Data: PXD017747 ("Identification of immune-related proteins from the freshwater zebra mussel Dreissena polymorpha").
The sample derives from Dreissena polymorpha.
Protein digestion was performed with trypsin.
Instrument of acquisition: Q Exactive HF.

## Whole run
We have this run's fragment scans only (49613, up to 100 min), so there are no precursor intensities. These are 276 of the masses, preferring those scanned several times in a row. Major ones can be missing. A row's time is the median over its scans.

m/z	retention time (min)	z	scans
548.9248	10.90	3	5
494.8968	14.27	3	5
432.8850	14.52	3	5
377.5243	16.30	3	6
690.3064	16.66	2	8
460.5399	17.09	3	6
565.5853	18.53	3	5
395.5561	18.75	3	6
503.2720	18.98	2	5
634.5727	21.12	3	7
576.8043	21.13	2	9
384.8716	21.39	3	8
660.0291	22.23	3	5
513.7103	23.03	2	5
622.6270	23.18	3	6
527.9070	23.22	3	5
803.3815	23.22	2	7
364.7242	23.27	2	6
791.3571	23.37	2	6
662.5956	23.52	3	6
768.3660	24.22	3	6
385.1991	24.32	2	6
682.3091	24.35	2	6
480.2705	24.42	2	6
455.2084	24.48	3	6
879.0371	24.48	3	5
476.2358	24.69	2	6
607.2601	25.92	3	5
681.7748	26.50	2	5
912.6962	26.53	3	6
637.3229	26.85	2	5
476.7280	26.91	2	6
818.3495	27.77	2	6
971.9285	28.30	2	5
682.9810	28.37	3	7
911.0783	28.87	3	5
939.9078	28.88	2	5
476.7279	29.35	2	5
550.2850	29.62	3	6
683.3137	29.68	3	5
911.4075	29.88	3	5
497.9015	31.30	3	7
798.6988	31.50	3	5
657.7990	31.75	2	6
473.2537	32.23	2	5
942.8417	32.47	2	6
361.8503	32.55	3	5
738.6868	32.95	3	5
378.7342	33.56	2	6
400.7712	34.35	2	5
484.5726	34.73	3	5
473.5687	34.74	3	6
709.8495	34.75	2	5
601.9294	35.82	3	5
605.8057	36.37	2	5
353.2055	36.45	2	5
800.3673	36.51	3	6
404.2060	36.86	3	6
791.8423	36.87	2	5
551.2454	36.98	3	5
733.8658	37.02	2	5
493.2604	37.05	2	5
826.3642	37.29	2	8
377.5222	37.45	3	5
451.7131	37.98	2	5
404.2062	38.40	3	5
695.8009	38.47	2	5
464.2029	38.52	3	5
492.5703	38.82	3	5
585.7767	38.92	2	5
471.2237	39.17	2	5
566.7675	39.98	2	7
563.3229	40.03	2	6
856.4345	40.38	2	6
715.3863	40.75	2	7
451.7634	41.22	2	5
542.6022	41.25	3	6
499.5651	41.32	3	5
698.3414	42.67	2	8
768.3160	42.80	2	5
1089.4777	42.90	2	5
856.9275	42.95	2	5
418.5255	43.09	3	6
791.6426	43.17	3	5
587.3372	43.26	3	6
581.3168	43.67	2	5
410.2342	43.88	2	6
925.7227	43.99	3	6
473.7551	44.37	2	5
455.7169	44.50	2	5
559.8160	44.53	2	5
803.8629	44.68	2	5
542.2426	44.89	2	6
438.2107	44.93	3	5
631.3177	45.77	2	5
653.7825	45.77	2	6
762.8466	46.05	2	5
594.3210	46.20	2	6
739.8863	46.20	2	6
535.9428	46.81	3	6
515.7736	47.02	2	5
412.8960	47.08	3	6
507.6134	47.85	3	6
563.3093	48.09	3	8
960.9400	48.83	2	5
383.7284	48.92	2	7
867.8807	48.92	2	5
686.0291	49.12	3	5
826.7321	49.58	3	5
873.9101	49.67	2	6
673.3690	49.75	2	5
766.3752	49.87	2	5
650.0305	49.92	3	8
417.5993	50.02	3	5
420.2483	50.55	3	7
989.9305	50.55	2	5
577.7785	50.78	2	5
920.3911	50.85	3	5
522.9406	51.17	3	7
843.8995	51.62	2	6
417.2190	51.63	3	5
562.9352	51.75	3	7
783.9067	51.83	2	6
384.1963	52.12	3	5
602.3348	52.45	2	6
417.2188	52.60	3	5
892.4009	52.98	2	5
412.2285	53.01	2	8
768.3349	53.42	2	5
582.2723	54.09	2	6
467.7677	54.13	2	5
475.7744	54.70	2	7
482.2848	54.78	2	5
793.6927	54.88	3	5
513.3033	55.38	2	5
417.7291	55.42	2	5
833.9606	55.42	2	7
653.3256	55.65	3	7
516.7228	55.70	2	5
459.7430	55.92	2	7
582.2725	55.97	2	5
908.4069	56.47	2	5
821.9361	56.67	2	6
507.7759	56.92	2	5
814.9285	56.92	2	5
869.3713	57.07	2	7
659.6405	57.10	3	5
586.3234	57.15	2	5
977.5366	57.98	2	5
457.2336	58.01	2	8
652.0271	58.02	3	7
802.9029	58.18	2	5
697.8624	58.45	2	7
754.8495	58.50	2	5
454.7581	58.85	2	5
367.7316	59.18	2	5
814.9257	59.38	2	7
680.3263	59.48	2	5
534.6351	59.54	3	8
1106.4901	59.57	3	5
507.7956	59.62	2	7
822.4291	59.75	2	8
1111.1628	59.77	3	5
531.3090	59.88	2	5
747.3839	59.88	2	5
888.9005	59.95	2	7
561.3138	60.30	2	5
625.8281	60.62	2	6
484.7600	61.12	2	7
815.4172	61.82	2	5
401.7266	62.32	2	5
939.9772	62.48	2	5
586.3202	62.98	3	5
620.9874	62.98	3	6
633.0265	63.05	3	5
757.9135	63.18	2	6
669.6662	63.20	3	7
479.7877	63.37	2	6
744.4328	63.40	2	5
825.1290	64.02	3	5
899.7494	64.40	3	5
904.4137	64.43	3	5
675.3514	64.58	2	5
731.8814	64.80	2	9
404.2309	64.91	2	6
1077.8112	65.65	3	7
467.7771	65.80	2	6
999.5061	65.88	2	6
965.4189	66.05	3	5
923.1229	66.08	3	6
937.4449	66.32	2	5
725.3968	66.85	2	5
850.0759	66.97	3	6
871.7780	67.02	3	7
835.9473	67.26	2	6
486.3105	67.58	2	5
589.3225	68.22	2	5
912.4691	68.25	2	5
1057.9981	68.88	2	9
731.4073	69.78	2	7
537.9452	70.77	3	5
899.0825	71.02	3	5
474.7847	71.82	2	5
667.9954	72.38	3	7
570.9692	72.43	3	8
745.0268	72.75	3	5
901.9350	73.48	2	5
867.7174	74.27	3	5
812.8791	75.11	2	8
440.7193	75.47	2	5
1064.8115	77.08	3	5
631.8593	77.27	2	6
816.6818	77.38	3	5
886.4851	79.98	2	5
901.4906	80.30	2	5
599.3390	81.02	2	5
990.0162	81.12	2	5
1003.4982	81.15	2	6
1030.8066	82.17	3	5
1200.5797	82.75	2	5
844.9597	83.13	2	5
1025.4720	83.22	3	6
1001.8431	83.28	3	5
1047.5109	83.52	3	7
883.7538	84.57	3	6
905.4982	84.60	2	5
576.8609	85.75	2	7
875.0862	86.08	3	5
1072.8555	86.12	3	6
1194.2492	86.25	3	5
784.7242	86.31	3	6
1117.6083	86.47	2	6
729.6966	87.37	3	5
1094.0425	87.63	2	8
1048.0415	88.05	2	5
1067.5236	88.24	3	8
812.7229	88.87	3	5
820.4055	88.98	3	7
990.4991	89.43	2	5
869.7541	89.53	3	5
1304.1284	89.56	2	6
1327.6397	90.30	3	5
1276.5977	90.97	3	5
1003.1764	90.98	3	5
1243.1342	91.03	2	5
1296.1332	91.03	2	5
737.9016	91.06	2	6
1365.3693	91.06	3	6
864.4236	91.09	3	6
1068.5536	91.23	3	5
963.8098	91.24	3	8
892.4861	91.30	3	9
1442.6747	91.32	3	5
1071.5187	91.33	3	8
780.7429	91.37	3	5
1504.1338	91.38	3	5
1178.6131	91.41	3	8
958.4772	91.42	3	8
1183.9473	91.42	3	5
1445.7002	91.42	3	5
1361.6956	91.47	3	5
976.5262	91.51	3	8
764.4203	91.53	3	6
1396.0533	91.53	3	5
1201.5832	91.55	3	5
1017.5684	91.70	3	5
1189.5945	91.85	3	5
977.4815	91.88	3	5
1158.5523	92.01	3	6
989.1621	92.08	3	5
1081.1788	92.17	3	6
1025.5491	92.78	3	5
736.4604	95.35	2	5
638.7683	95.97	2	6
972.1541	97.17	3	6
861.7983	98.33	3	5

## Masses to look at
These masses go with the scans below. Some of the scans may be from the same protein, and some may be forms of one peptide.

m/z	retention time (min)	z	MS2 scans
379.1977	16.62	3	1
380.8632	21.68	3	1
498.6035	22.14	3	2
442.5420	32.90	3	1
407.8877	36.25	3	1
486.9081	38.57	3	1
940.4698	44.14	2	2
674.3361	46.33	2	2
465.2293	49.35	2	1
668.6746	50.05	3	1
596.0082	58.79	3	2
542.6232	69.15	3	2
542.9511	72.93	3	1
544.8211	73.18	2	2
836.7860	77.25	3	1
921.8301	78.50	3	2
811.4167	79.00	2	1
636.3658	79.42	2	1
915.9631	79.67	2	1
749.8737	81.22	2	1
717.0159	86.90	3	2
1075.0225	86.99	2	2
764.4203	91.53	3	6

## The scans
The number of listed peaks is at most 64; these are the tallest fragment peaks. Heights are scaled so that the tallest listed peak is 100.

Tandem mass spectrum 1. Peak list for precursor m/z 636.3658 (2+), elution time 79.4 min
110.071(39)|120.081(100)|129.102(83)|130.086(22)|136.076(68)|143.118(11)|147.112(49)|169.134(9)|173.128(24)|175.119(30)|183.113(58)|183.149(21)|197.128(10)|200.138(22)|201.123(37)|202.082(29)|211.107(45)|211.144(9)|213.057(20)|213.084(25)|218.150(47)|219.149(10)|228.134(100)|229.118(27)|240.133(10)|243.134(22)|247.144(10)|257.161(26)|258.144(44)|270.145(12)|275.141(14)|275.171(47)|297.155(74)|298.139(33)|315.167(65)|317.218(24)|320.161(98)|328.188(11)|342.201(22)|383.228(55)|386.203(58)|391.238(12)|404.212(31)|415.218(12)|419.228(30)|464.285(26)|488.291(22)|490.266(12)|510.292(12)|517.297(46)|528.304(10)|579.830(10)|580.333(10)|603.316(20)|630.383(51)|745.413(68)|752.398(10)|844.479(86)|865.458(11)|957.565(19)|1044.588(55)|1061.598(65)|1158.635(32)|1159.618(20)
Interpreted peaks: 147.112 [y1 +K] | 275.171 [y2 +Q] | 404.212 [y3 +E] | 517.297 [y4 +L] | 630.383 [y5 +L] | 745.413 [y6 +N(deam)] | 844.479 [y7 +V] | 957.565 [y8 +L] | 1044.588 [y9 +S] | 1158.635 [y10 +N] | 579.830 [y10^2] | 228.134 [b2 +IN] | 315.167 [b3 +S] | 129.102 [y1-H2O] | 130.086 [y1-NH3] | 257.161 [y2-H2O] | 258.144 [y2-NH3] | 386.203 [y3-H2O] | 211.107 [b2-NH3] | 297.155 [b3-H2O] | 298.139 [b3-NH3] | 510.292 [b5-NH3] | 200.138 [a2] | 173.128 [internal SL-CO] | 183.113 [internal SL-H2O] | 201.123 [internal SL] | 202.082 [internal NS] | 229.118 [internal N(deam)L] | 243.134 [internal LE] | 328.188 [internal LVN(deam)] | 342.201 [internal N(deam)LL] | 415.218 [internal SLVN(deam)] | 580.333 [y10^2 M+1]
Best hit: INSLVN(deam)LLEQK (high)
From: C1q domain-containing protein (DPMN_104995, A0A9D4K0J0)

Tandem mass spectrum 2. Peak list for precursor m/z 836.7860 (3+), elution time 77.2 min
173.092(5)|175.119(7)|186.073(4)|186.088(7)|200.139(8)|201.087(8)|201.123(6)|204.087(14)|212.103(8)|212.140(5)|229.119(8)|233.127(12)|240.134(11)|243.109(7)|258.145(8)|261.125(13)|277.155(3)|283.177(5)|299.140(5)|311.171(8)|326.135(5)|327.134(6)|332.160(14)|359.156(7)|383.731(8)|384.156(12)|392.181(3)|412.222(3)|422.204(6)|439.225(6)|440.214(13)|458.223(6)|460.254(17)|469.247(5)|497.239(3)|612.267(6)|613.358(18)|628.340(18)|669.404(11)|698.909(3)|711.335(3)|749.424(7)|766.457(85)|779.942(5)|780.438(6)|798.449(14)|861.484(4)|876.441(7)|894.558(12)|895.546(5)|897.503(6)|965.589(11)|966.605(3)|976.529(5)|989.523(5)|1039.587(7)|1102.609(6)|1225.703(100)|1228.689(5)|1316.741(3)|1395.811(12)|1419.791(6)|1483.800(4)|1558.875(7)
Interpreted peaks: 175.119 [y1 +R] | 669.404 [y6] | 766.457 [y7 +P] | 383.731 [y7^2] | 894.558 [y8 +K] | 965.589 [y9 +A] | 1225.703 [y11 +PY] | 613.358 [y11^2] | 1395.811 [y13 +GI] | 1558.875 [y14 +Y] | 779.942 [y14^2] | 258.145 [b3 +VGT] | 458.223 [b5 +AE] | 749.424 [y7-NH3] | 240.134 [b3-H2O] | 311.171 [b4-H2O] | 440.214 [b5-H2O] | 173.092 [internal TA] | 200.139 [internal AK] | 201.087 [internal AE] | 201.123 [internal EV-CO] | 229.119 [internal EV] | 233.127 [internal PY-CO] | 261.125 [internal PY] | 277.155 [internal IY] | 299.140 [internal YY-CO] | 327.134 [internal YY] | 332.160 [internal PYA] | 359.156 [internal GTAE] | 384.156 [internal YYG] | 392.181 [internal DIY] | 460.254 [internal PYAK] | 497.239 [internal IYYG] | 780.438 [y14^2 M+1]
Best hit: VGTAEVDIYYGIPYAKPPLGNLR selected as M+2 (high)
From: a variant or close relative of Carboxylic ester hydrolase (DPMN_140270, A0A9D4G7A5)

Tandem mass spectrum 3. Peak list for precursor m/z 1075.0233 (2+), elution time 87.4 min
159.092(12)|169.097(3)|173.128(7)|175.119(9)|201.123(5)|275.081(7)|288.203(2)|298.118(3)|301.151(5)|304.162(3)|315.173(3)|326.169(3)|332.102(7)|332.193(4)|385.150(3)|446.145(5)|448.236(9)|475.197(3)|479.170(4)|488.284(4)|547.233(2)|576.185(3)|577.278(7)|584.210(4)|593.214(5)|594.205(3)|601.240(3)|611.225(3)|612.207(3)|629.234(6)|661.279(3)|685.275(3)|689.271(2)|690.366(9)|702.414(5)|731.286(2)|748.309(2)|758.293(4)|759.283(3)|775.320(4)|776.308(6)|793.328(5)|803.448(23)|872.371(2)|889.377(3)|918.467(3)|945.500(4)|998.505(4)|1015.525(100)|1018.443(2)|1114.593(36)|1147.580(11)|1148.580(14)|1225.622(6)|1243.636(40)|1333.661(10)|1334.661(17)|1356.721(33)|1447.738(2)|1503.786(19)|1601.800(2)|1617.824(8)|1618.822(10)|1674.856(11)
Interpreted peaks: 175.119 [y1 +R] | 288.203 [y2 +L] | 448.236 [y3 +C(cam)] | 577.278 [y4 +E] | 690.366 [y5 +I] | 803.448 [y6 +I] | 918.467 [y7 +D] | 1015.525 [y8 +P] | 1114.593 [y9 +V] | 1243.636 [y10 +E] | 1356.721 [y11 +L] | 1503.786 [y12 +F] | 1617.824 [y13 +N] | 1674.856 [y14 +G] | 201.123 [b2 +SL] | 475.197 [b4 +NC(cam)] | 793.328 [b7 +GNF] | 998.505 [y8-NH3] | 1225.622 [y10-H2O] | 629.234 [b6-NH3] | 775.320 [b7-H2O] | 776.308 [b7-NH3] | 173.128 [a2] | 275.081 [internal NC(cam)] | 326.169 [internal EVP] | 332.102 [internal NC(cam)G] | 446.145 [internal NC(cam)GN] | 479.170 [internal C(cam)GNF] | 1618.822 [y13 M+1]
Best hit: SLNC(cam)GNFLEVPDIIEC(cam)LR (high)
From: Carboxylic ester hydrolase (DPMN_140270, A0A9D4G7A5)

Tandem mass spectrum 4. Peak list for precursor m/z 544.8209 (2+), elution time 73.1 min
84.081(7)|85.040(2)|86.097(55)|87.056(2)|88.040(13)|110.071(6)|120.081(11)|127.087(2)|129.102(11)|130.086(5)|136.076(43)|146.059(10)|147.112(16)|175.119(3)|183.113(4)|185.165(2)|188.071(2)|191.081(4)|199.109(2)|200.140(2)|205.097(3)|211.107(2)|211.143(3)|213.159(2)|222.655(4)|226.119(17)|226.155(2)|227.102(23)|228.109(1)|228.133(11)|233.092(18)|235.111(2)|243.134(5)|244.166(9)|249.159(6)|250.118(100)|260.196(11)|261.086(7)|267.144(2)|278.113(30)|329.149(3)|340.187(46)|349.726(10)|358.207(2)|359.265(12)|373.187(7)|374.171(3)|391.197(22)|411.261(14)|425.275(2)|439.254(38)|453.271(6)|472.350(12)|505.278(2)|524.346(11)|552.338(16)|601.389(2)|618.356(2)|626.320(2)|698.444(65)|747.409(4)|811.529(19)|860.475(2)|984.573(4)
Interpreted peaks: 147.112 [y1 +K] | 260.196 [y2 +L] | 359.265 [y3 +V] | 472.350 [y4 +L] | 601.389 [y5 +E] | 698.444 [y6 +P] | 349.726 [y6^2] | 811.529 [y7 +L] | 278.113 [b2 +NY] | 391.197 [b3 +L] | 129.102 [y1-H2O] | 130.086 [y1-NH3] | 261.086 [b2-NH3] | 373.187 [b3-H2O] | 374.171 [b3-NH3] | 87.056 [a1] | 250.118 [a2] | 185.165 [internal LV-CO] | 199.109 [internal PE-CO] | 211.143 [internal LP] | 213.159 [internal LV] | 227.102 [internal PE] | 243.134 [internal EL] | 340.187 [internal LPE] | 439.254 [internal PELV] | 453.271 [internal LPEL] | 552.338 [internal PELVL] | 84.081 [K-NH3 immonium] | 86.097 [L/I immonium] | 136.076 [Y immonium]
Best hit: NYLPELVLK (high)
From: Carboxylic ester hydrolase (DPMN_140270, A0A9D4G7A5)

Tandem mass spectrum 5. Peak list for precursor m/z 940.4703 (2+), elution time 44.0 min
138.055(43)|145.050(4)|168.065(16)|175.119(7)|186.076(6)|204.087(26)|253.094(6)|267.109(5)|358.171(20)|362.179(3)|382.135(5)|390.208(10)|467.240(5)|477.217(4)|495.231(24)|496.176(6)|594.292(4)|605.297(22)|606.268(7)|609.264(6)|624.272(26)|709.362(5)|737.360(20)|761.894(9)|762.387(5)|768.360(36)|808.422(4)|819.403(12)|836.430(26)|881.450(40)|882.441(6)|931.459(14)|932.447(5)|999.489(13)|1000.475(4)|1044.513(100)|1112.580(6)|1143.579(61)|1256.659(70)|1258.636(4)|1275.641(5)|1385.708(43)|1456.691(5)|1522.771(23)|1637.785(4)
Interpreted peaks: 175.119 [y1 +R] | 390.208 [y4 +GTG] | 605.297 [y6 +SQ] | 768.360 [y7 +Y] | 881.450 [y8 +L] | 1044.513 [y9 +Y] | 1143.579 [y10 +V] | 1256.659 [y11 +L] | 1385.708 [y12 +E] | 1522.771 [y13 +H] | 761.894 [y13^2] | 1637.785 [y14 +D] | 819.403 [y14^2] | 358.171 [b3 +KND] | 495.231 [b4 +H] | 624.272 [b5 +E] | 737.360 [b6 +L] | 836.430 [b7 +V] | 999.489 [b8 +Y] | 1112.580 [b9 +L] | 1275.641 [b10 +Y] | 477.217 [b4-H2O] | 606.268 [b5-H2O] | 467.240 [a4] | 709.362 [a6] | 931.459 [precursor-H2O^2] | 253.094 [internal DH] | 267.109 [internal HE] | 382.135 [internal DHE] | 496.176 [internal NDHE]
Best hit: KNDHELVYLYSQGTGR (high)
From: C1q domain-containing protein (DPMN_104995, A0A9D4K0J0)

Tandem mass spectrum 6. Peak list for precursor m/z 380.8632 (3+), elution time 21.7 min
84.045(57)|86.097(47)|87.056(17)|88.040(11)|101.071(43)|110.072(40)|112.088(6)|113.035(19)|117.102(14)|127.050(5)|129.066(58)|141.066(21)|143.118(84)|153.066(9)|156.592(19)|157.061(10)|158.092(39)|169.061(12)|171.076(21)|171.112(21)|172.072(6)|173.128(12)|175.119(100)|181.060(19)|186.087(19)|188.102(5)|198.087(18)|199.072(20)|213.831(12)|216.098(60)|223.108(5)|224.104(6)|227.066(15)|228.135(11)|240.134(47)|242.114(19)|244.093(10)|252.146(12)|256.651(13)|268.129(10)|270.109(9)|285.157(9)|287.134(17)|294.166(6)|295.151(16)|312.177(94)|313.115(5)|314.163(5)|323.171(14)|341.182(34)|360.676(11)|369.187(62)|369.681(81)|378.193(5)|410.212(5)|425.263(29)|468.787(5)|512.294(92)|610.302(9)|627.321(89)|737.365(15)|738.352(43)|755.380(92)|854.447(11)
Interpreted peaks: 175.119 [y1 +R] | 312.177 [y2 +H] | 156.592 [y2^2] | 425.263 [y3 +I] | 512.294 [y4 +S] | 256.651 [y4^2] | 755.380 [y6 +EN] | 378.193 [y6^2] | 158.092 [y1-NH3] | 294.166 [y2-H2O] | 295.151 [y2-NH3] | 737.365 [y6-H2O] | 738.352 [y6-NH3] | 369.187 [y6-H2O^2] | 369.681 [y6-NH3^2] | 141.066 [b2-H2O] | 216.098 [internal EN-CO] | 228.135 [internal NL] | 244.093 [internal EN] | 84.045 [E-H2O immonium] | 86.097 [L/I immonium] | 87.056 [N immonium] | 110.072 [H immonium] | 112.088 [R-NH3 immonium]
Best hit: ASNLENSIHR (fairly high)
From: B box-type domain-containing protein (DPMN_098229, A0A9D4R5G1)

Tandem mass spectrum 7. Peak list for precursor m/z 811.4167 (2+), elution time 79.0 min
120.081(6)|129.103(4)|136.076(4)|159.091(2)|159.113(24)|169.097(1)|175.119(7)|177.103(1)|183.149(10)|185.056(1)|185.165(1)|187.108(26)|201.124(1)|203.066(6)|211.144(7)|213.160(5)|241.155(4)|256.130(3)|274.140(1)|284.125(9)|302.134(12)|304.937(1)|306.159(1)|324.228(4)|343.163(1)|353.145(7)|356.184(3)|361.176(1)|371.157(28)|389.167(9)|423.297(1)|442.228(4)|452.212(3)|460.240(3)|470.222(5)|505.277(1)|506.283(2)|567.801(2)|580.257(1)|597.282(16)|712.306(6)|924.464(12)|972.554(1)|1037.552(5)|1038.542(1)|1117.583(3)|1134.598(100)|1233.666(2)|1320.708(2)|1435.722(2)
Interpreted peaks: 175.119 [y1 +R] | 306.159 [y2 +M] | 597.282 [y4 +QY] | 712.306 [y5 +D] | 924.464 [y7 +LV] | 1037.552 [y8 +I] | 1134.598 [y9 +P] | 567.801 [y9^2] | 1233.666 [y10 +V] | 1320.708 [y11 +S] | 1435.722 [y12 +D] | 187.108 [b2 +SV] | 302.134 [b3 +D] | 389.167 [b4 +S] | 580.257 [y4-NH3] | 1117.583 [y9-NH3] | 169.097 [b2-H2O] | 284.125 [b3-H2O] | 371.157 [b4-H2O] | 470.222 [b5-H2O] | 159.113 [a2] | 274.140 [a3] | 183.149 [internal PI-CO] | 185.056 [internal DS-H2O] | 185.165 [internal LV-CO] | 203.066 [internal DS] | 211.144 [internal PI] | 213.160 [internal LV] | 324.228 [internal PIL] | 343.163 [internal VDQ] | 423.297 [internal VPIL] | 136.076 [Y immonium]
Best hit: SVDSVPILVDQYMR (high)
From: S-(hydroxymethyl)glutathione dehydrogenase (DPMN_032745, A0A9D4M778)

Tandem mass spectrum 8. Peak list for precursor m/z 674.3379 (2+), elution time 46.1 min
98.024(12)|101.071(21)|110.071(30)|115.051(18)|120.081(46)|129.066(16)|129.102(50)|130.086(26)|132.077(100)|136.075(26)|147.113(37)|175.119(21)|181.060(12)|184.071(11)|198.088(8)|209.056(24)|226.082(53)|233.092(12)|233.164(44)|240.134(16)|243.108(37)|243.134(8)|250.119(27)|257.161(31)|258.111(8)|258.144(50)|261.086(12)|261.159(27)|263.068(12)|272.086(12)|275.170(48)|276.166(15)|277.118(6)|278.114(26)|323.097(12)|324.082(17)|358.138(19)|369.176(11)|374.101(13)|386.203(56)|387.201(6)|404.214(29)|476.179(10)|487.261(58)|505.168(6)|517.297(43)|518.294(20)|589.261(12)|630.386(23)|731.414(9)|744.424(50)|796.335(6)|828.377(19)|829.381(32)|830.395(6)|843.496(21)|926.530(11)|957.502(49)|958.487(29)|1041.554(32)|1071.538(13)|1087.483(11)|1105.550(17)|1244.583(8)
Interpreted peaks: 147.113 [y1 +K] | 275.170 [y2 +Q] | 404.214 [y3 +E] | 517.297 [y4 +L] | 630.386 [y5 +L] | 744.424 [y6 +N] | 843.496 [y7 +V] | 1105.550 [y9 +DM(ox)] | 243.108 [b2 +NQ] | 358.138 [b3 +D] | 505.168 [b4 +M(ox)] | 129.102 [y1-H2O] | 130.086 [y1-NH3] | 257.161 [y2-H2O] | 258.144 [y2-NH3] | 386.203 [y3-H2O] | 926.530 [y8-CH4SO] | 1041.554 [y9-CH4SO] | 226.082 [b2-NH3] | 476.179 [internal DM(ox)VN] | 101.071 [Q immonium]
Best hit: NQDM(ox)VNLLEQK (fairly high)
From: C1q domain-containing protein (DPMN_104995, A0A9D4K0J0)

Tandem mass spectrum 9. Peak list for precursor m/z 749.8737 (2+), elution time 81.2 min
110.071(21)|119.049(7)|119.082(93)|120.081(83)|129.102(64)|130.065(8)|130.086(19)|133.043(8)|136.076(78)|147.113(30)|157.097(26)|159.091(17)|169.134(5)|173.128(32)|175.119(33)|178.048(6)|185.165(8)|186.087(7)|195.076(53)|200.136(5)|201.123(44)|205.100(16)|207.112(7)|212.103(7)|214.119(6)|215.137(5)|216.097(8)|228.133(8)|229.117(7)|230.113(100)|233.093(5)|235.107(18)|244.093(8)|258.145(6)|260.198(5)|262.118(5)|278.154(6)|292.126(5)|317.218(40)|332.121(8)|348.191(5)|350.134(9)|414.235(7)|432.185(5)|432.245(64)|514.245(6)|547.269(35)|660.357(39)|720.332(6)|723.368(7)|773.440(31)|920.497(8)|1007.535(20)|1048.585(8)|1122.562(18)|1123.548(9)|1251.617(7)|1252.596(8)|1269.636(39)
Interpreted peaks: 147.113 [y1 +K] | 260.198 [y2 +L] | 317.218 [y3 +G] | 432.245 [y4 +N(deam)] | 547.269 [y5 +D] | 660.357 [y6 +L] | 773.440 [y7 +L] | 920.497 [y8 +F] | 1007.535 [y9 +S] | 1122.562 [y10 +D] | 1269.636 [y11 +F] | 230.113 [b2 +TQ] | 129.102 [y1-H2O] | 130.086 [y1-NH3] | 414.235 [y4-H2O] | 1251.617 [y11-H2O] | 1252.596 [y11-NH3] | 212.103 [b2-H2O] | 201.123 [internal LD-CO] | 207.112 [internal SF-CO] | 229.117 [internal LD] | 235.107 [internal SF] | 332.121 [internal FDS-H2O] | 348.191 [internal SFL] | 350.134 [internal FDS] | 120.081 [F immonium]
Best hit: TQFDSFLLDN(deam)GLK (high)
From: Carboxylic ester hydrolase (DPMN_140270, A0A9D4G7A5)

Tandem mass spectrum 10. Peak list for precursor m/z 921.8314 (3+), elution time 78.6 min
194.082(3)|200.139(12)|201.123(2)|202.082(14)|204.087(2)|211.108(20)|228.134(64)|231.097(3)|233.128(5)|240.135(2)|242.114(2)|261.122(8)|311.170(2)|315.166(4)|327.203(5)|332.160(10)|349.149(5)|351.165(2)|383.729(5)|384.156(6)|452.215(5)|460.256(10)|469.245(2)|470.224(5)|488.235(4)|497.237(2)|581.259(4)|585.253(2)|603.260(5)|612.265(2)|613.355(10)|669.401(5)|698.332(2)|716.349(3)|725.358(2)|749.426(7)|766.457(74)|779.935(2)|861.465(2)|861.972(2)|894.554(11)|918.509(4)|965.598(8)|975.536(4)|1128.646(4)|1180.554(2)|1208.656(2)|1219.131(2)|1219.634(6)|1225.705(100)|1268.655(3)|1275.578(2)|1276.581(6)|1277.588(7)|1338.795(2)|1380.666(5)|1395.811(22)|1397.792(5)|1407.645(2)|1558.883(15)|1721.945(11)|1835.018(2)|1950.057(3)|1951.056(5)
Interpreted peaks: 669.401 [y6] | 766.457 [y7 +P] | 383.729 [y7^2] | 894.554 [y8 +K] | 965.598 [y9 +A] | 1128.646 [y10 +Y] | 1225.705 [y11 +P] | 613.355 [y11^2] | 1338.795 [y12 +I] | 1395.811 [y13 +G] | 1558.883 [y14 +Y] | 779.935 [y14^2] | 1721.945 [y15 +Y] | 861.465 [y15^2] | 1835.018 [y16 +I] | 1950.057 [y17 +D] | 975.536 [y17^2] | 1219.131 [y22^2] | 1268.655 [y23^2 +V] | 228.134 [b2 +VQ] | 327.203 [b3 +V] | 749.426 [y7-NH3] | 1208.656 [y11-NH3] | 211.108 [b2-NH3] | 698.332 [b7-NH3] | 200.139 [a2] | 231.097 [internal TE] | 233.128 [internal PY-CO] | 261.122 [internal PY] | 332.160 [internal PYA] | 384.156 [internal YYG] | 460.256 [internal PYAK] | 497.237 [internal IYYG] | 861.972 [y15^2 M+1] | 1219.634 [y22^2 M+1] | 1951.056 [y17 M+1]
Best hit: VQVGTTEVDIYYGIPYAKPPLGNLR (high)
From: Carboxylic ester hydrolase (DPMN_140270, A0A9D4G7A5)

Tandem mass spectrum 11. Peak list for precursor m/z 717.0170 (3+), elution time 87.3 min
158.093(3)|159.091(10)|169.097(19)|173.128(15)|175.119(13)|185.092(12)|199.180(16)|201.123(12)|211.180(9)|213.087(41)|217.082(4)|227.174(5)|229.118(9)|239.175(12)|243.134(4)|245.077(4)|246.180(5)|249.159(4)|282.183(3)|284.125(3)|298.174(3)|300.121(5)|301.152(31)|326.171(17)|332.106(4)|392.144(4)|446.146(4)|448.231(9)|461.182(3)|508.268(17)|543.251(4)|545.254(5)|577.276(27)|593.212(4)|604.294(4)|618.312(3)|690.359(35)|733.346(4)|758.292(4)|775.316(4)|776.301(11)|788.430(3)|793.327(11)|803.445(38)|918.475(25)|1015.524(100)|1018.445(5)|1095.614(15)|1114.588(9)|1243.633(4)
Same neutral mass as scan 3, at another charge and at about the same time. The peaks in common include scan 3's y3, y4, y5, y6, y7, y8, y9 and y10.
Interpreted peaks: 175.119 [y1 +R] | 448.231 [y3 +C(cam)L] | 577.276 [y4 +E] | 690.359 [y5 +I] | 803.445 [y6 +I] | 918.475 [y7 +D] | 1015.524 [y8 +P] | 508.268 [y8^2] | 1114.588 [y9 +V] | 1243.633 [y10 +E] | 201.123 [b2 +SL] | 793.327 [b7] | 158.093 [y1-NH3] | 775.316 [b7-H2O] | 776.301 [b7-NH3] | 173.128 [a2] | 185.092 [internal PD-CO] | 199.180 [internal II-CO] | 213.087 [internal PD] | 227.174 [internal II] | 229.118 [internal EV] | 243.134 [internal LE] | 326.171 [internal EVP] | 446.146 [internal NC(cam)GN]
Best hit: SLNC(cam)GNFLEVPDIIEC(cam)LR (high)
From: Carboxylic ester hydrolase (DPMN_140270, A0A9D4G7A5)

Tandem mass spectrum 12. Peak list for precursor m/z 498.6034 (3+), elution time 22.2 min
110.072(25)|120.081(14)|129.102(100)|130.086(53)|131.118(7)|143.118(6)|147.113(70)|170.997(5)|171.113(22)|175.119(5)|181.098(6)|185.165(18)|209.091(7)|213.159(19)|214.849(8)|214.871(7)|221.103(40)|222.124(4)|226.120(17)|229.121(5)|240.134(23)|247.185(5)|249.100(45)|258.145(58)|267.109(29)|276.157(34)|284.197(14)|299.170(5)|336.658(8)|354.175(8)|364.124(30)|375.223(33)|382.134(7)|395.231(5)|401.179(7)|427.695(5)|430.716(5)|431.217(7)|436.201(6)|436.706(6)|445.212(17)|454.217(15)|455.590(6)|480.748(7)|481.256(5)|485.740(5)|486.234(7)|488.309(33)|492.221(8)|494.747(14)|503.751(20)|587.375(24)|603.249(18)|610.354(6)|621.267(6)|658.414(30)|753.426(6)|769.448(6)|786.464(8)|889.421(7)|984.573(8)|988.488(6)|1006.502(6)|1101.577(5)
Interpreted peaks: 147.113 [y1 +K] | 276.157 [y2 +E] | 375.223 [y3 +V] | 488.309 [y4 +I] | 587.375 [y5 +V] | 658.414 [y6 +A] | 984.573 [y9 +PTQ] | 455.590 [y12^3 +HDK] | 267.109 [b2 +EH] | 382.134 [b3 +D] | 454.217 [b8^2] | 1006.502 [b9 +V] | 503.751 [b9^2] | 129.102 [y1-H2O] | 130.086 [y1-NH3] | 258.145 [y2-H2O] | 769.448 [y7-NH3] | 249.100 [b2-H2O] | 364.124 [b3-H2O] | 492.221 [b4-H2O] | 889.421 [b8-H2O] | 445.212 [b8-H2O^2] | 988.488 [b9-H2O] | 494.747 [b9-H2O^2] | 1101.577 [b10-H2O] | 143.118 [internal AV-CO] | 171.113 [internal AV] | 185.165 [internal VI-CO] | 213.159 [internal VI] | 284.197 [internal AVI] | 299.170 [internal QAV] | 610.354 [internal PTQAVI] | 110.072 [H immonium]
Best hit: EHDKPTQAVIVEK (high)
From: S-(hydroxymethyl)glutathione dehydrogenase (DPMN_032745, A0A9D4M778)

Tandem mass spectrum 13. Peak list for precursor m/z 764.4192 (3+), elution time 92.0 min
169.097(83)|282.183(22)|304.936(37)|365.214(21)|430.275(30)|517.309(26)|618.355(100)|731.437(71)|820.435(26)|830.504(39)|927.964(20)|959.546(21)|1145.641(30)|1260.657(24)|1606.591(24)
Interpreted peaks: 430.275 [y4] | 517.309 [y5 +S] | 618.355 [y6 +T] | 731.437 [y7 +I] | 830.504 [y8 +V] | 959.546 [y9 +E] | 1145.641 [y10 +W] | 1260.657 [y11 +D] | 820.435 [y14^2 +IEH] | 169.097 [internal PA] | 282.183 [internal PAL]
Best hit: GVPALTIIEHDWEVITSGVVR (fairly high)
From: Carboxylic ester hydrolase (DPMN_140270, A0A9D4G7A5)

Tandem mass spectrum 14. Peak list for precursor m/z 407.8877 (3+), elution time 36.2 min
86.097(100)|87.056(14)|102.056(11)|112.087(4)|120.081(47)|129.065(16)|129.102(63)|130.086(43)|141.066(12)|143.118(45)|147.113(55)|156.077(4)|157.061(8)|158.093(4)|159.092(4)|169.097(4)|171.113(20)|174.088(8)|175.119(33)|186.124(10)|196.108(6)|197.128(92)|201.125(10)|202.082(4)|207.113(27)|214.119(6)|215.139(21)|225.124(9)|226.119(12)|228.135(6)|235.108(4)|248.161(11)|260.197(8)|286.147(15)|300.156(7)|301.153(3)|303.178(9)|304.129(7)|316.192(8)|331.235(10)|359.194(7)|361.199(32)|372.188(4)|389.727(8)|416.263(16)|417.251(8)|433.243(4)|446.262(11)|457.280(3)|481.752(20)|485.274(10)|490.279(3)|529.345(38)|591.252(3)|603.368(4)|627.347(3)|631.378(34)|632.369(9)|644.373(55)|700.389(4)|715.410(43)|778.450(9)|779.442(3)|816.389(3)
Interpreted peaks: 147.113 [y1 +K] | 260.197 [y2 +I] | 331.235 [y3 +A] | 446.262 [y4 +D] | 631.378 [y6 +GK] | 316.192 [y6^2] | 778.450 [y7 +F] | 389.727 [y7^2] | 433.243 [y8^2 +S] | 129.102 [y1-H2O] | 130.086 [y1-NH3] | 481.752 [y9-NH3^2] | 225.124 [b2-H2O] | 102.056 [a1] | 215.139 [a2] | 300.156 [internal DAI] | 301.153 [internal GKD] | 372.188 [internal GKDA] | 86.097 [L/I immonium] | 87.056 [N immonium] | 120.081 [F immonium]
Best hit: ELNSFGKDAIK (high)
From: Carboxylic ester hydrolase (DPMN_140270, A0A9D4G7A5)

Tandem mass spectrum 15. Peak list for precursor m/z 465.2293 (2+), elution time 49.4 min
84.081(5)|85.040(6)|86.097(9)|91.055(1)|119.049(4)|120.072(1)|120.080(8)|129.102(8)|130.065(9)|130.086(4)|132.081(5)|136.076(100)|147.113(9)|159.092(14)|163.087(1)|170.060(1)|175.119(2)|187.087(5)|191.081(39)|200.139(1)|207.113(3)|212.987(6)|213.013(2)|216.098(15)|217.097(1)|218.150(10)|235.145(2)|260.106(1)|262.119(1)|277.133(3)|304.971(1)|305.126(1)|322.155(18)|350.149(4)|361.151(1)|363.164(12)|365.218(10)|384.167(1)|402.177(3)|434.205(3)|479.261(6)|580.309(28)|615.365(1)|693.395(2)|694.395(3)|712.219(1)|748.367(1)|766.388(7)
Interpreted peaks: 147.113 [y1 +K] | 218.150 [y2 +A] | 365.218 [y3 +F] | 479.261 [y4 +N] | 580.309 [y5 +T] | 766.388 [y6 +W] | 350.149 [b2 +YW] | 129.102 [y1-H2O] | 130.086 [y1-NH3] | 200.139 [y2-H2O] | 322.155 [a2] | 216.098 [internal TN] | 262.119 [internal NF] | 363.164 [internal TNF] | 384.167 [internal WTN-H2O] | 402.177 [internal WTN] | 434.205 [internal TNFA] | 84.081 [K-NH3 immonium] | 120.080 [F immonium] | 136.076 [Y immonium] | 159.092 [W immonium]
Best hit: YWTNFAK (high)
From: Carboxylic ester hydrolase (DPMN_140270, A0A9D4G7A5)

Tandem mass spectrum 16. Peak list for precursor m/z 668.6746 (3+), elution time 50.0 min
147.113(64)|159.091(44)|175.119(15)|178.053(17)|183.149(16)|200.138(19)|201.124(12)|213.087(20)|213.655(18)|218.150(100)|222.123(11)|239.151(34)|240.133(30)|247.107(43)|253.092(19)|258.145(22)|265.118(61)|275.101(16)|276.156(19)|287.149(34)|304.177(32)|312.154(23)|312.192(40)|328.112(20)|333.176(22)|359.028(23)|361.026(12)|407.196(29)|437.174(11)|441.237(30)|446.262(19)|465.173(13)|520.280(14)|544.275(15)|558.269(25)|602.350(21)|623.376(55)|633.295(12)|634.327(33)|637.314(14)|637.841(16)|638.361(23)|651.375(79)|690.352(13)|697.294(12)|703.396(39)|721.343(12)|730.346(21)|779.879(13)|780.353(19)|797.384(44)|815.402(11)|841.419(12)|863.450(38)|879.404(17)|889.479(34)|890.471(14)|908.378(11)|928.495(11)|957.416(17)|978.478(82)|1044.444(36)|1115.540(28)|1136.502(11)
Interpreted peaks: 147.113 [y1 +K] | 218.150 [y2 +A] | 333.176 [y3 +D] | 446.262 [y4 +L] | 602.350 [y6 +GV] | 703.396 [y7 +T] | 889.479 [y8 +W] | 304.177 [b2 +FR] | 441.237 [b3 +H] | 651.375 [b5 +PI] | 863.450 [b7 +PD] | 978.478 [b8 +D] | 1115.540 [b9 +H] | 558.269 [b9^2] | 730.346 [b12^2 +WTG] | 779.879 [b13^2 +V] | 200.138 [y2-H2O] | 201.124 [y2-NH3] | 287.149 [b2-NH3] | 520.280 [b4-H2O] | 721.343 [b12-H2O^2] | 623.376 [a5] | 213.087 [internal PD] | 240.133 [internal TGV-H2O] | 253.092 [internal DH] | 258.145 [internal TGV] | 328.112 [internal PDD] | 465.173 [internal PDDH] | 159.091 [W immonium]
Best hit: FRHPIPDDHWTGVLDAK (high)
From: Carboxylic ester hydrolase (DPMN_140270, A0A9D4G7A5)
Probable second peptide in the scan: EYSC(cam)YNLMEK, 2+, precursor 668.78. Ions: 276.156 [y2] | 407.196 [y3] | 797.384 [y6] | 957.416 [y7] | 1044.444 [y8]

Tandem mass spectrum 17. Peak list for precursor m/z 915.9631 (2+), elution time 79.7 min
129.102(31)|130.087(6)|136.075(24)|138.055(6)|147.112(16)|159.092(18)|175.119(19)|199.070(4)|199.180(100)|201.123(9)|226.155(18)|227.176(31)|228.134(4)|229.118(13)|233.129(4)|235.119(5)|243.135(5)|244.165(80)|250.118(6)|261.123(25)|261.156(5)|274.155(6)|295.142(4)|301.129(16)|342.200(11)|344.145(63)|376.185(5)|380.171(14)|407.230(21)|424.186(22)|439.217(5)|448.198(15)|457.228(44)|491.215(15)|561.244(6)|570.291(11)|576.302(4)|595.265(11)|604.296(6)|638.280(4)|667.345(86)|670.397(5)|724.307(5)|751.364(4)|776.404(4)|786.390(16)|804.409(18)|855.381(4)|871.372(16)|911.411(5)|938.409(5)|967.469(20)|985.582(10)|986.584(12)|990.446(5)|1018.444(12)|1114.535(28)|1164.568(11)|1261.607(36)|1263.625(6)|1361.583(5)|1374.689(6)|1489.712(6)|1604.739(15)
Interpreted peaks: 147.112 [y1 +K] | 244.165 [y2 +P] | 407.230 [y3 +Y] | 570.291 [y4 +Y] | 667.345 [y5 +P] | 804.409 [y6 +H] | 967.469 [y7 +Y] | 1114.535 [y8 +F] | 1374.689 [y10 +LF] | 1489.712 [y11 +D] | 1604.739 [y12 +D] | 227.176 [b2 +LI] | 342.200 [b3 +D] | 457.228 [b4 +D] | 1164.568 [b9] | 129.102 [y1-H2O] | 130.087 [y1-NH3] | 226.155 [y2-H2O] | 439.217 [b4-H2O] | 199.180 [a2] | 201.123 [internal ID-CO] | 229.118 [internal ID] | 233.129 [internal PY-CO] | 235.119 [internal HP] | 261.123 [internal PY] | 295.142 [internal FF] | 301.129 [internal YH] | 344.145 [internal IDD] | 376.185 [internal DLF] | 424.186 [internal PYY] | 448.198 [internal FYH] | 491.215 [internal DDLF] | 561.244 [internal YHPY] | 595.265 [internal FFYH] | 136.075 [Y immonium]
Best hit: LIDDLFFYHPYYPK (high)
From: Carboxylic ester hydrolase (DPMN_140270, A0A9D4G7A5)

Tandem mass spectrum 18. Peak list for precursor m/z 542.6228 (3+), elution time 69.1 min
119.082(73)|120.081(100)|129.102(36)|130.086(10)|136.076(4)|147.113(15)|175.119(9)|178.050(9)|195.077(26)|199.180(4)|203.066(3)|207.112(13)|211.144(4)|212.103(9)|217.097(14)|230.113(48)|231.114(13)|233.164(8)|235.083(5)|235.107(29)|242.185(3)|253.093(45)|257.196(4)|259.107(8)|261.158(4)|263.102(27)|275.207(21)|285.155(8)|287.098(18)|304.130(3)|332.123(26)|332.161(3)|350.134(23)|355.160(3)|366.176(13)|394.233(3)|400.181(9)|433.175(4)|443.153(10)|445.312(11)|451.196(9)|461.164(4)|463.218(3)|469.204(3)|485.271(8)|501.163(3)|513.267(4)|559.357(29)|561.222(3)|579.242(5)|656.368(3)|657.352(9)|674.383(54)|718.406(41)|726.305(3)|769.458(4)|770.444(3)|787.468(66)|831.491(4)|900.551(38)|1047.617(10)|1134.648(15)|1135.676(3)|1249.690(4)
Compared with scan 9, this peptide measures about 127.11 Da heavier. Shared peaks include scan 9's b2 and y1. Shifted by that mass: that scan's y4 to 559.357 (y5 here), y5 to 674.383 (y6 here), y6 to 787.468 (y7 here), y7 to 900.551 (y8 here), y8 to 1047.617 (y9 here).
Interpreted peaks: 147.113 [y1 +K] | 275.207 [y2 +K] | 445.312 [y4 +GL] | 559.357 [y5 +N] | 674.383 [y6 +D] | 787.468 [y7 +L] | 394.233 [y7^2] | 900.551 [y8 +L] | 1047.617 [y9 +F] | 1134.648 [y10 +S] | 1249.690 [y11 +D] | 230.113 [b2 +TQ] | 579.242 [b5 +FDS] | 726.305 [b6 +F] | 129.102 [y1-H2O] | 130.086 [y1-NH3] | 257.196 [y2-H2O] | 656.368 [y6-H2O] | 657.352 [y6-NH3] | 769.458 [y7-H2O] | 770.444 [y7-NH3] | 212.103 [b2-H2O] | 561.222 [b5-H2O] | 203.066 [internal DS] | 207.112 [internal SF-CO] | 217.097 [internal SF-H2O] | 233.164 [internal FL-CO] | 235.107 [internal SF] | 242.185 [internal LK] | 261.158 [internal FL] | 263.102 [internal FD] | 285.155 [internal NGL] | 287.098 [internal DNG] | 332.123 [internal FDS-H2O] | 350.134 [internal FDS] | 400.181 [internal LDNG] | 463.218 [internal DSFL] | 120.081 [F immonium]
Best hit: TQFDSFLLDNGLKK (high)
From: Carboxylic ester hydrolase (DPMN_140270, A0A9D4G7A5)

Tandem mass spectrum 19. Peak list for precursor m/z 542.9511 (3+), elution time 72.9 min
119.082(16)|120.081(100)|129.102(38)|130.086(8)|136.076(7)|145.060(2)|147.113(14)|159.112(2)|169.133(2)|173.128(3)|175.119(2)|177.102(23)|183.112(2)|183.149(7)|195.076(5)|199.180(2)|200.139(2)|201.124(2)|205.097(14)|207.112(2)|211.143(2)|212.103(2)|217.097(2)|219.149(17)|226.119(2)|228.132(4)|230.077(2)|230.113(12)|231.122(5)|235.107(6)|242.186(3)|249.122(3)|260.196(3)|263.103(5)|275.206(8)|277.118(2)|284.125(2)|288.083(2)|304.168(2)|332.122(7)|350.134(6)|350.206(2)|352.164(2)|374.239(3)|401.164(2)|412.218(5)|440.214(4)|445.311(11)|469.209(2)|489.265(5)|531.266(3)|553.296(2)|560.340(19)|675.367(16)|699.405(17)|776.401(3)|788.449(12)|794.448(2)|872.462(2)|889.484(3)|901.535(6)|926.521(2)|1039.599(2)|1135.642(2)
Compared with scan 18, the neutral mass is about 0.98 Da heavier. Shared peaks include scan 18's b2, y1, y2 and y4. Moved by the same mass: that scan's y5 to 560.340, y6 to 675.367, y7 to 788.449, y8 to 901.535, y10 to 1135.642.
Interpreted peaks: 147.113 [y1 +K] | 275.206 [y2 +K] | 445.311 [y4 +GL] | 560.340 [y5 +N(deam)] | 675.367 [y6 +D] | 788.449 [y7 +L] | 901.535 [y8 +L] | 1135.642 [y10 +SF] | 230.113 [b2 +TQ] | 129.102 [y1-H2O] | 130.086 [y1-NH3] | 212.103 [b2-H2O] | 207.112 [internal SF-CO] | 217.097 [internal SF-H2O] | 235.107 [internal SF] | 242.186 [internal LK] | 263.103 [internal FD] | 288.083 [internal DN(deam)G] | 332.122 [internal FDS-H2O] | 350.134 [internal FDS] | 401.164 [internal LDN(deam)G] | 120.081 [F immonium]
Best hit: TQFDSFLLDN(deam)GLKK (high)
From: Carboxylic ester hydrolase (DPMN_140270, A0A9D4G7A5)

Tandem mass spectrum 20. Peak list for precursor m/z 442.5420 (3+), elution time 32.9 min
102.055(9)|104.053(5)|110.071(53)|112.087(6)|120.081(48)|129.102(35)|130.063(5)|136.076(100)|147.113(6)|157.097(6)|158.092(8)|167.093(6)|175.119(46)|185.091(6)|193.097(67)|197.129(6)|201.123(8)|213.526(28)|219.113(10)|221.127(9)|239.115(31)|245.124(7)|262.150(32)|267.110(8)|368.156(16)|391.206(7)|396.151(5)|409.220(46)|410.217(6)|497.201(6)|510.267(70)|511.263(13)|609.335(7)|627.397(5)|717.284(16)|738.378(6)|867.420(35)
Interpreted peaks: 175.119 [y1 +R] | 262.150 [y2 +S] | 409.220 [y3 +F] | 510.267 [y4 +T] | 609.335 [y5 +V] | 738.378 [y6 +E] | 867.420 [y7 +E] | 717.284 [b6] | 158.092 [y1-NH3] | 245.124 [y2-NH3] | 391.206 [y3-H2O] | 193.097 [a2] | 201.123 [internal VT] | 239.115 [internal TH] | 267.110 [internal HE] | 368.156 [internal THE] | 396.151 [internal HEE] | 497.201 [internal THEE] | 102.055 [E immonium] | 110.071 [H immonium] | 112.087 [R-NH3 immonium] | 120.081 [F immonium] | 136.076 [Y immonium]
Best hit: GYTHEEVTFSR (high)
From: a variant or close relative of Carboxylic ester hydrolase (DPMN_140270, A0A9D4G7A5)

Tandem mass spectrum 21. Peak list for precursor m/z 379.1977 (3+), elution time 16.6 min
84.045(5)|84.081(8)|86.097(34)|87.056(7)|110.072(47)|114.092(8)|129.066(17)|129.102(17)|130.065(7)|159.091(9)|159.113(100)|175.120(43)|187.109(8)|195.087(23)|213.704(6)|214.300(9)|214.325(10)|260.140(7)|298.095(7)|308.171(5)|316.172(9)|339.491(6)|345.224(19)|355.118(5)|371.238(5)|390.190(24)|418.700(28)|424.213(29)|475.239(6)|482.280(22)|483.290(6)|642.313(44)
Interpreted peaks: 175.120 [y1 +R] | 345.224 [y3 +GI] | 482.280 [y4 +H] | 642.313 [y5 +C(cam)] | 390.190 [y6^2 +H] | 418.700 [y7^2 +G] | 475.239 [y8^2 +I] | 187.109 [b2 +SV] | 159.113 [a2] | 195.087 [internal GH] | 298.095 [internal HC(cam)] | 308.171 [internal IGH] | 355.118 [internal GHC(cam)] | 86.097 [L/I immonium] | 110.072 [H immonium]
Best hit: SVIGHC(cam)HGIR (high)
From: Inositol-1-monophosphatase (DPMN_169564, A0A9D4IDH3)

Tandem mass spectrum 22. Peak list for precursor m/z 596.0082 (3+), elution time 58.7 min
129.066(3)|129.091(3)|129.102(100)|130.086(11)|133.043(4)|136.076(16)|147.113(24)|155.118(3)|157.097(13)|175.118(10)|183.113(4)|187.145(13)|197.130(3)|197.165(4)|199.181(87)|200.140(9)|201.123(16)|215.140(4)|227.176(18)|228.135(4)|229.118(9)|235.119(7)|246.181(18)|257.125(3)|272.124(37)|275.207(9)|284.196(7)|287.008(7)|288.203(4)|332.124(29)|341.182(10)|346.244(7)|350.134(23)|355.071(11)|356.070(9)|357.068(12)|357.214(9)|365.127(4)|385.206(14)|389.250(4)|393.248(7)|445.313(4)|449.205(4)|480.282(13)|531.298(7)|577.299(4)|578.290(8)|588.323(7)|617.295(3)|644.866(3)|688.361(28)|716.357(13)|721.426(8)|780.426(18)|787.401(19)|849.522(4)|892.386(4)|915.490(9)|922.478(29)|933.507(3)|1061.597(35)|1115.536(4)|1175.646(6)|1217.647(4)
Interpreted peaks: 147.113 [y1 +K] | 275.207 [y2 +K] | 346.244 [y3 +A] | 445.313 [y4 +V] | 721.426 [y6 +FE] | 849.522 [y7 +K] | 1061.597 [y9 +PD] | 531.298 [y9^2] | 1175.646 [y10 +N] | 588.323 [y10^2] | 644.866 [y11^2 +L] | 780.426 [y14^2 +GVD] | 227.176 [b2 +II] | 284.196 [b3 +G] | 129.102 [y1-H2O] | 130.086 [y1-NH3] | 480.282 [b5-H2O] | 199.181 [a2] | 272.124 [internal GVD] | 341.182 [internal PDK] | 385.206 [internal IGVD] | 617.295 [internal PDKFE] | 716.357 [internal PDKFEV]
Best hit: IIGVDLNPDKFEVAKK (high)
From: S-(hydroxymethyl)glutathione dehydrogenase (DPMN_032745, A0A9D4M778)

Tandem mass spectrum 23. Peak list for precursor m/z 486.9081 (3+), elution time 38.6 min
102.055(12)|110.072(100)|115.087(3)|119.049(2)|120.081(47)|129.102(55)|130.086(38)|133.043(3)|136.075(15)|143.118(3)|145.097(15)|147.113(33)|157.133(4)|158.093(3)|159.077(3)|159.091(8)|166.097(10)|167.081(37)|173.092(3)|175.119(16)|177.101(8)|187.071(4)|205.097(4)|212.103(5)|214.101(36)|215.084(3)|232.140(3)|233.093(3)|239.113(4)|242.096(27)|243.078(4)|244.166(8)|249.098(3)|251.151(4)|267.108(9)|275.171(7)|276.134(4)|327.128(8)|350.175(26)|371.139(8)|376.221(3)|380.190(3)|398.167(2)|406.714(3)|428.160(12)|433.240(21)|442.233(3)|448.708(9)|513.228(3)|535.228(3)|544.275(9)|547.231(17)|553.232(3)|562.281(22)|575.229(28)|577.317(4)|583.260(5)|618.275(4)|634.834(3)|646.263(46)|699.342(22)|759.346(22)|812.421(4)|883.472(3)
Interpreted peaks: nothing assigned
Best hit: unidentified

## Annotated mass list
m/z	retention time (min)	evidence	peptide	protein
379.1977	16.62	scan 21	SVIGHC(cam)HGIR	Inositol-1-monophosphatase (A0A9D4IDH3)
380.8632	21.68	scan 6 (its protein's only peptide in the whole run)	ASNLENSIHR	B box-type domain-containing protein (A0A9D4R5G1) (rests on one peptide)
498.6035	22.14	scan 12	EHDKPTQAVIVEK	S-(hydroxymethyl)glutathione dehydrogenase (A0A9D4M778)
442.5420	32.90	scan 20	GYTHEEVTFSR	a variant or close relative of Carboxylic ester hydrolase (A0A9D4G7A5)
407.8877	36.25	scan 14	ELNSFGKDAIK	Carboxylic ester hydrolase (A0A9D4G7A5)
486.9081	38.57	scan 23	no label	-
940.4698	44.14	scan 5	KNDHELVYLYSQGTGR	C1q domain-containing protein (A0A9D4K0J0)
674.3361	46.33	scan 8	NQDM(ox)VNLLEQK	C1q domain-containing protein (A0A9D4K0J0)
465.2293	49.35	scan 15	YWTNFAK	Carboxylic ester hydrolase (A0A9D4G7A5)
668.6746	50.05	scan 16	FRHPIPDDHWTGVLDAK	Carboxylic ester hydrolase (A0A9D4G7A5)
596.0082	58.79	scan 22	IIGVDLNPDKFEVAKK	S-(hydroxymethyl)glutathione dehydrogenase (A0A9D4M778)
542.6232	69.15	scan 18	TQFDSFLLDNGLKK	Carboxylic ester hydrolase (A0A9D4G7A5)
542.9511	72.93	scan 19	TQFDSFLLDN(deam)GLKK	Carboxylic ester hydrolase (A0A9D4G7A5)
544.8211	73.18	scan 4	NYLPELVLK	Carboxylic ester hydrolase (A0A9D4G7A5)
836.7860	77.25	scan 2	VGTAEVDIYYGIPYAKPPLGNLR selected as M+2	a variant or close relative of Carboxylic ester hydrolase (A0A9D4G7A5)
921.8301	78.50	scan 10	VQVGTTEVDIYYGIPYAKPPLGNLR	Carboxylic ester hydrolase (A0A9D4G7A5)
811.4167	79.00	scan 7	SVDSVPILVDQYMR	S-(hydroxymethyl)glutathione dehydrogenase (A0A9D4M778)
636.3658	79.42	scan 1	INSLVN(deam)LLEQK	C1q domain-containing protein (A0A9D4K0J0)
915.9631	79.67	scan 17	LIDDLFFYHPYYPK	Carboxylic ester hydrolase (A0A9D4G7A5)
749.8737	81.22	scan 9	TQFDSFLLDN(deam)GLK	Carboxylic ester hydrolase (A0A9D4G7A5)
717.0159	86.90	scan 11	SLNC(cam)GNFLEVPDIIEC(cam)LR	Carboxylic ester hydrolase (A0A9D4G7A5)
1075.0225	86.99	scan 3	SLNC(cam)GNFLEVPDIIEC(cam)LR	Carboxylic ester hydrolase (A0A9D4G7A5)
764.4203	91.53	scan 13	GVPALTIIEHDWEVITSGVVR	Carboxylic ester hydrolase (A0A9D4G7A5)

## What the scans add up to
- Scans 1, 5 and 8: 3 peptides of C1q domain-containing protein (DPMN_104995, A0A9D4K0J0). These scans cover residues 12-33 and 167-182 of its 202 residues.
- Scans 2, 3, 4, 9, 10, 11, 13, 14, 15, 16, 17, 18, 19 and 20: 12 peptides of Carboxylic ester hydrolase (DPMN_140270, A0A9D4G7A5) or of its close relatives.
- Scans 7, 12 and 22: 3 peptides of S-(hydroxymethyl)glutathione dehydrogenase (DPMN_032745, A0A9D4M778). These scans cover residues 221-236, 247-259 and 326-339 of its 377 residues.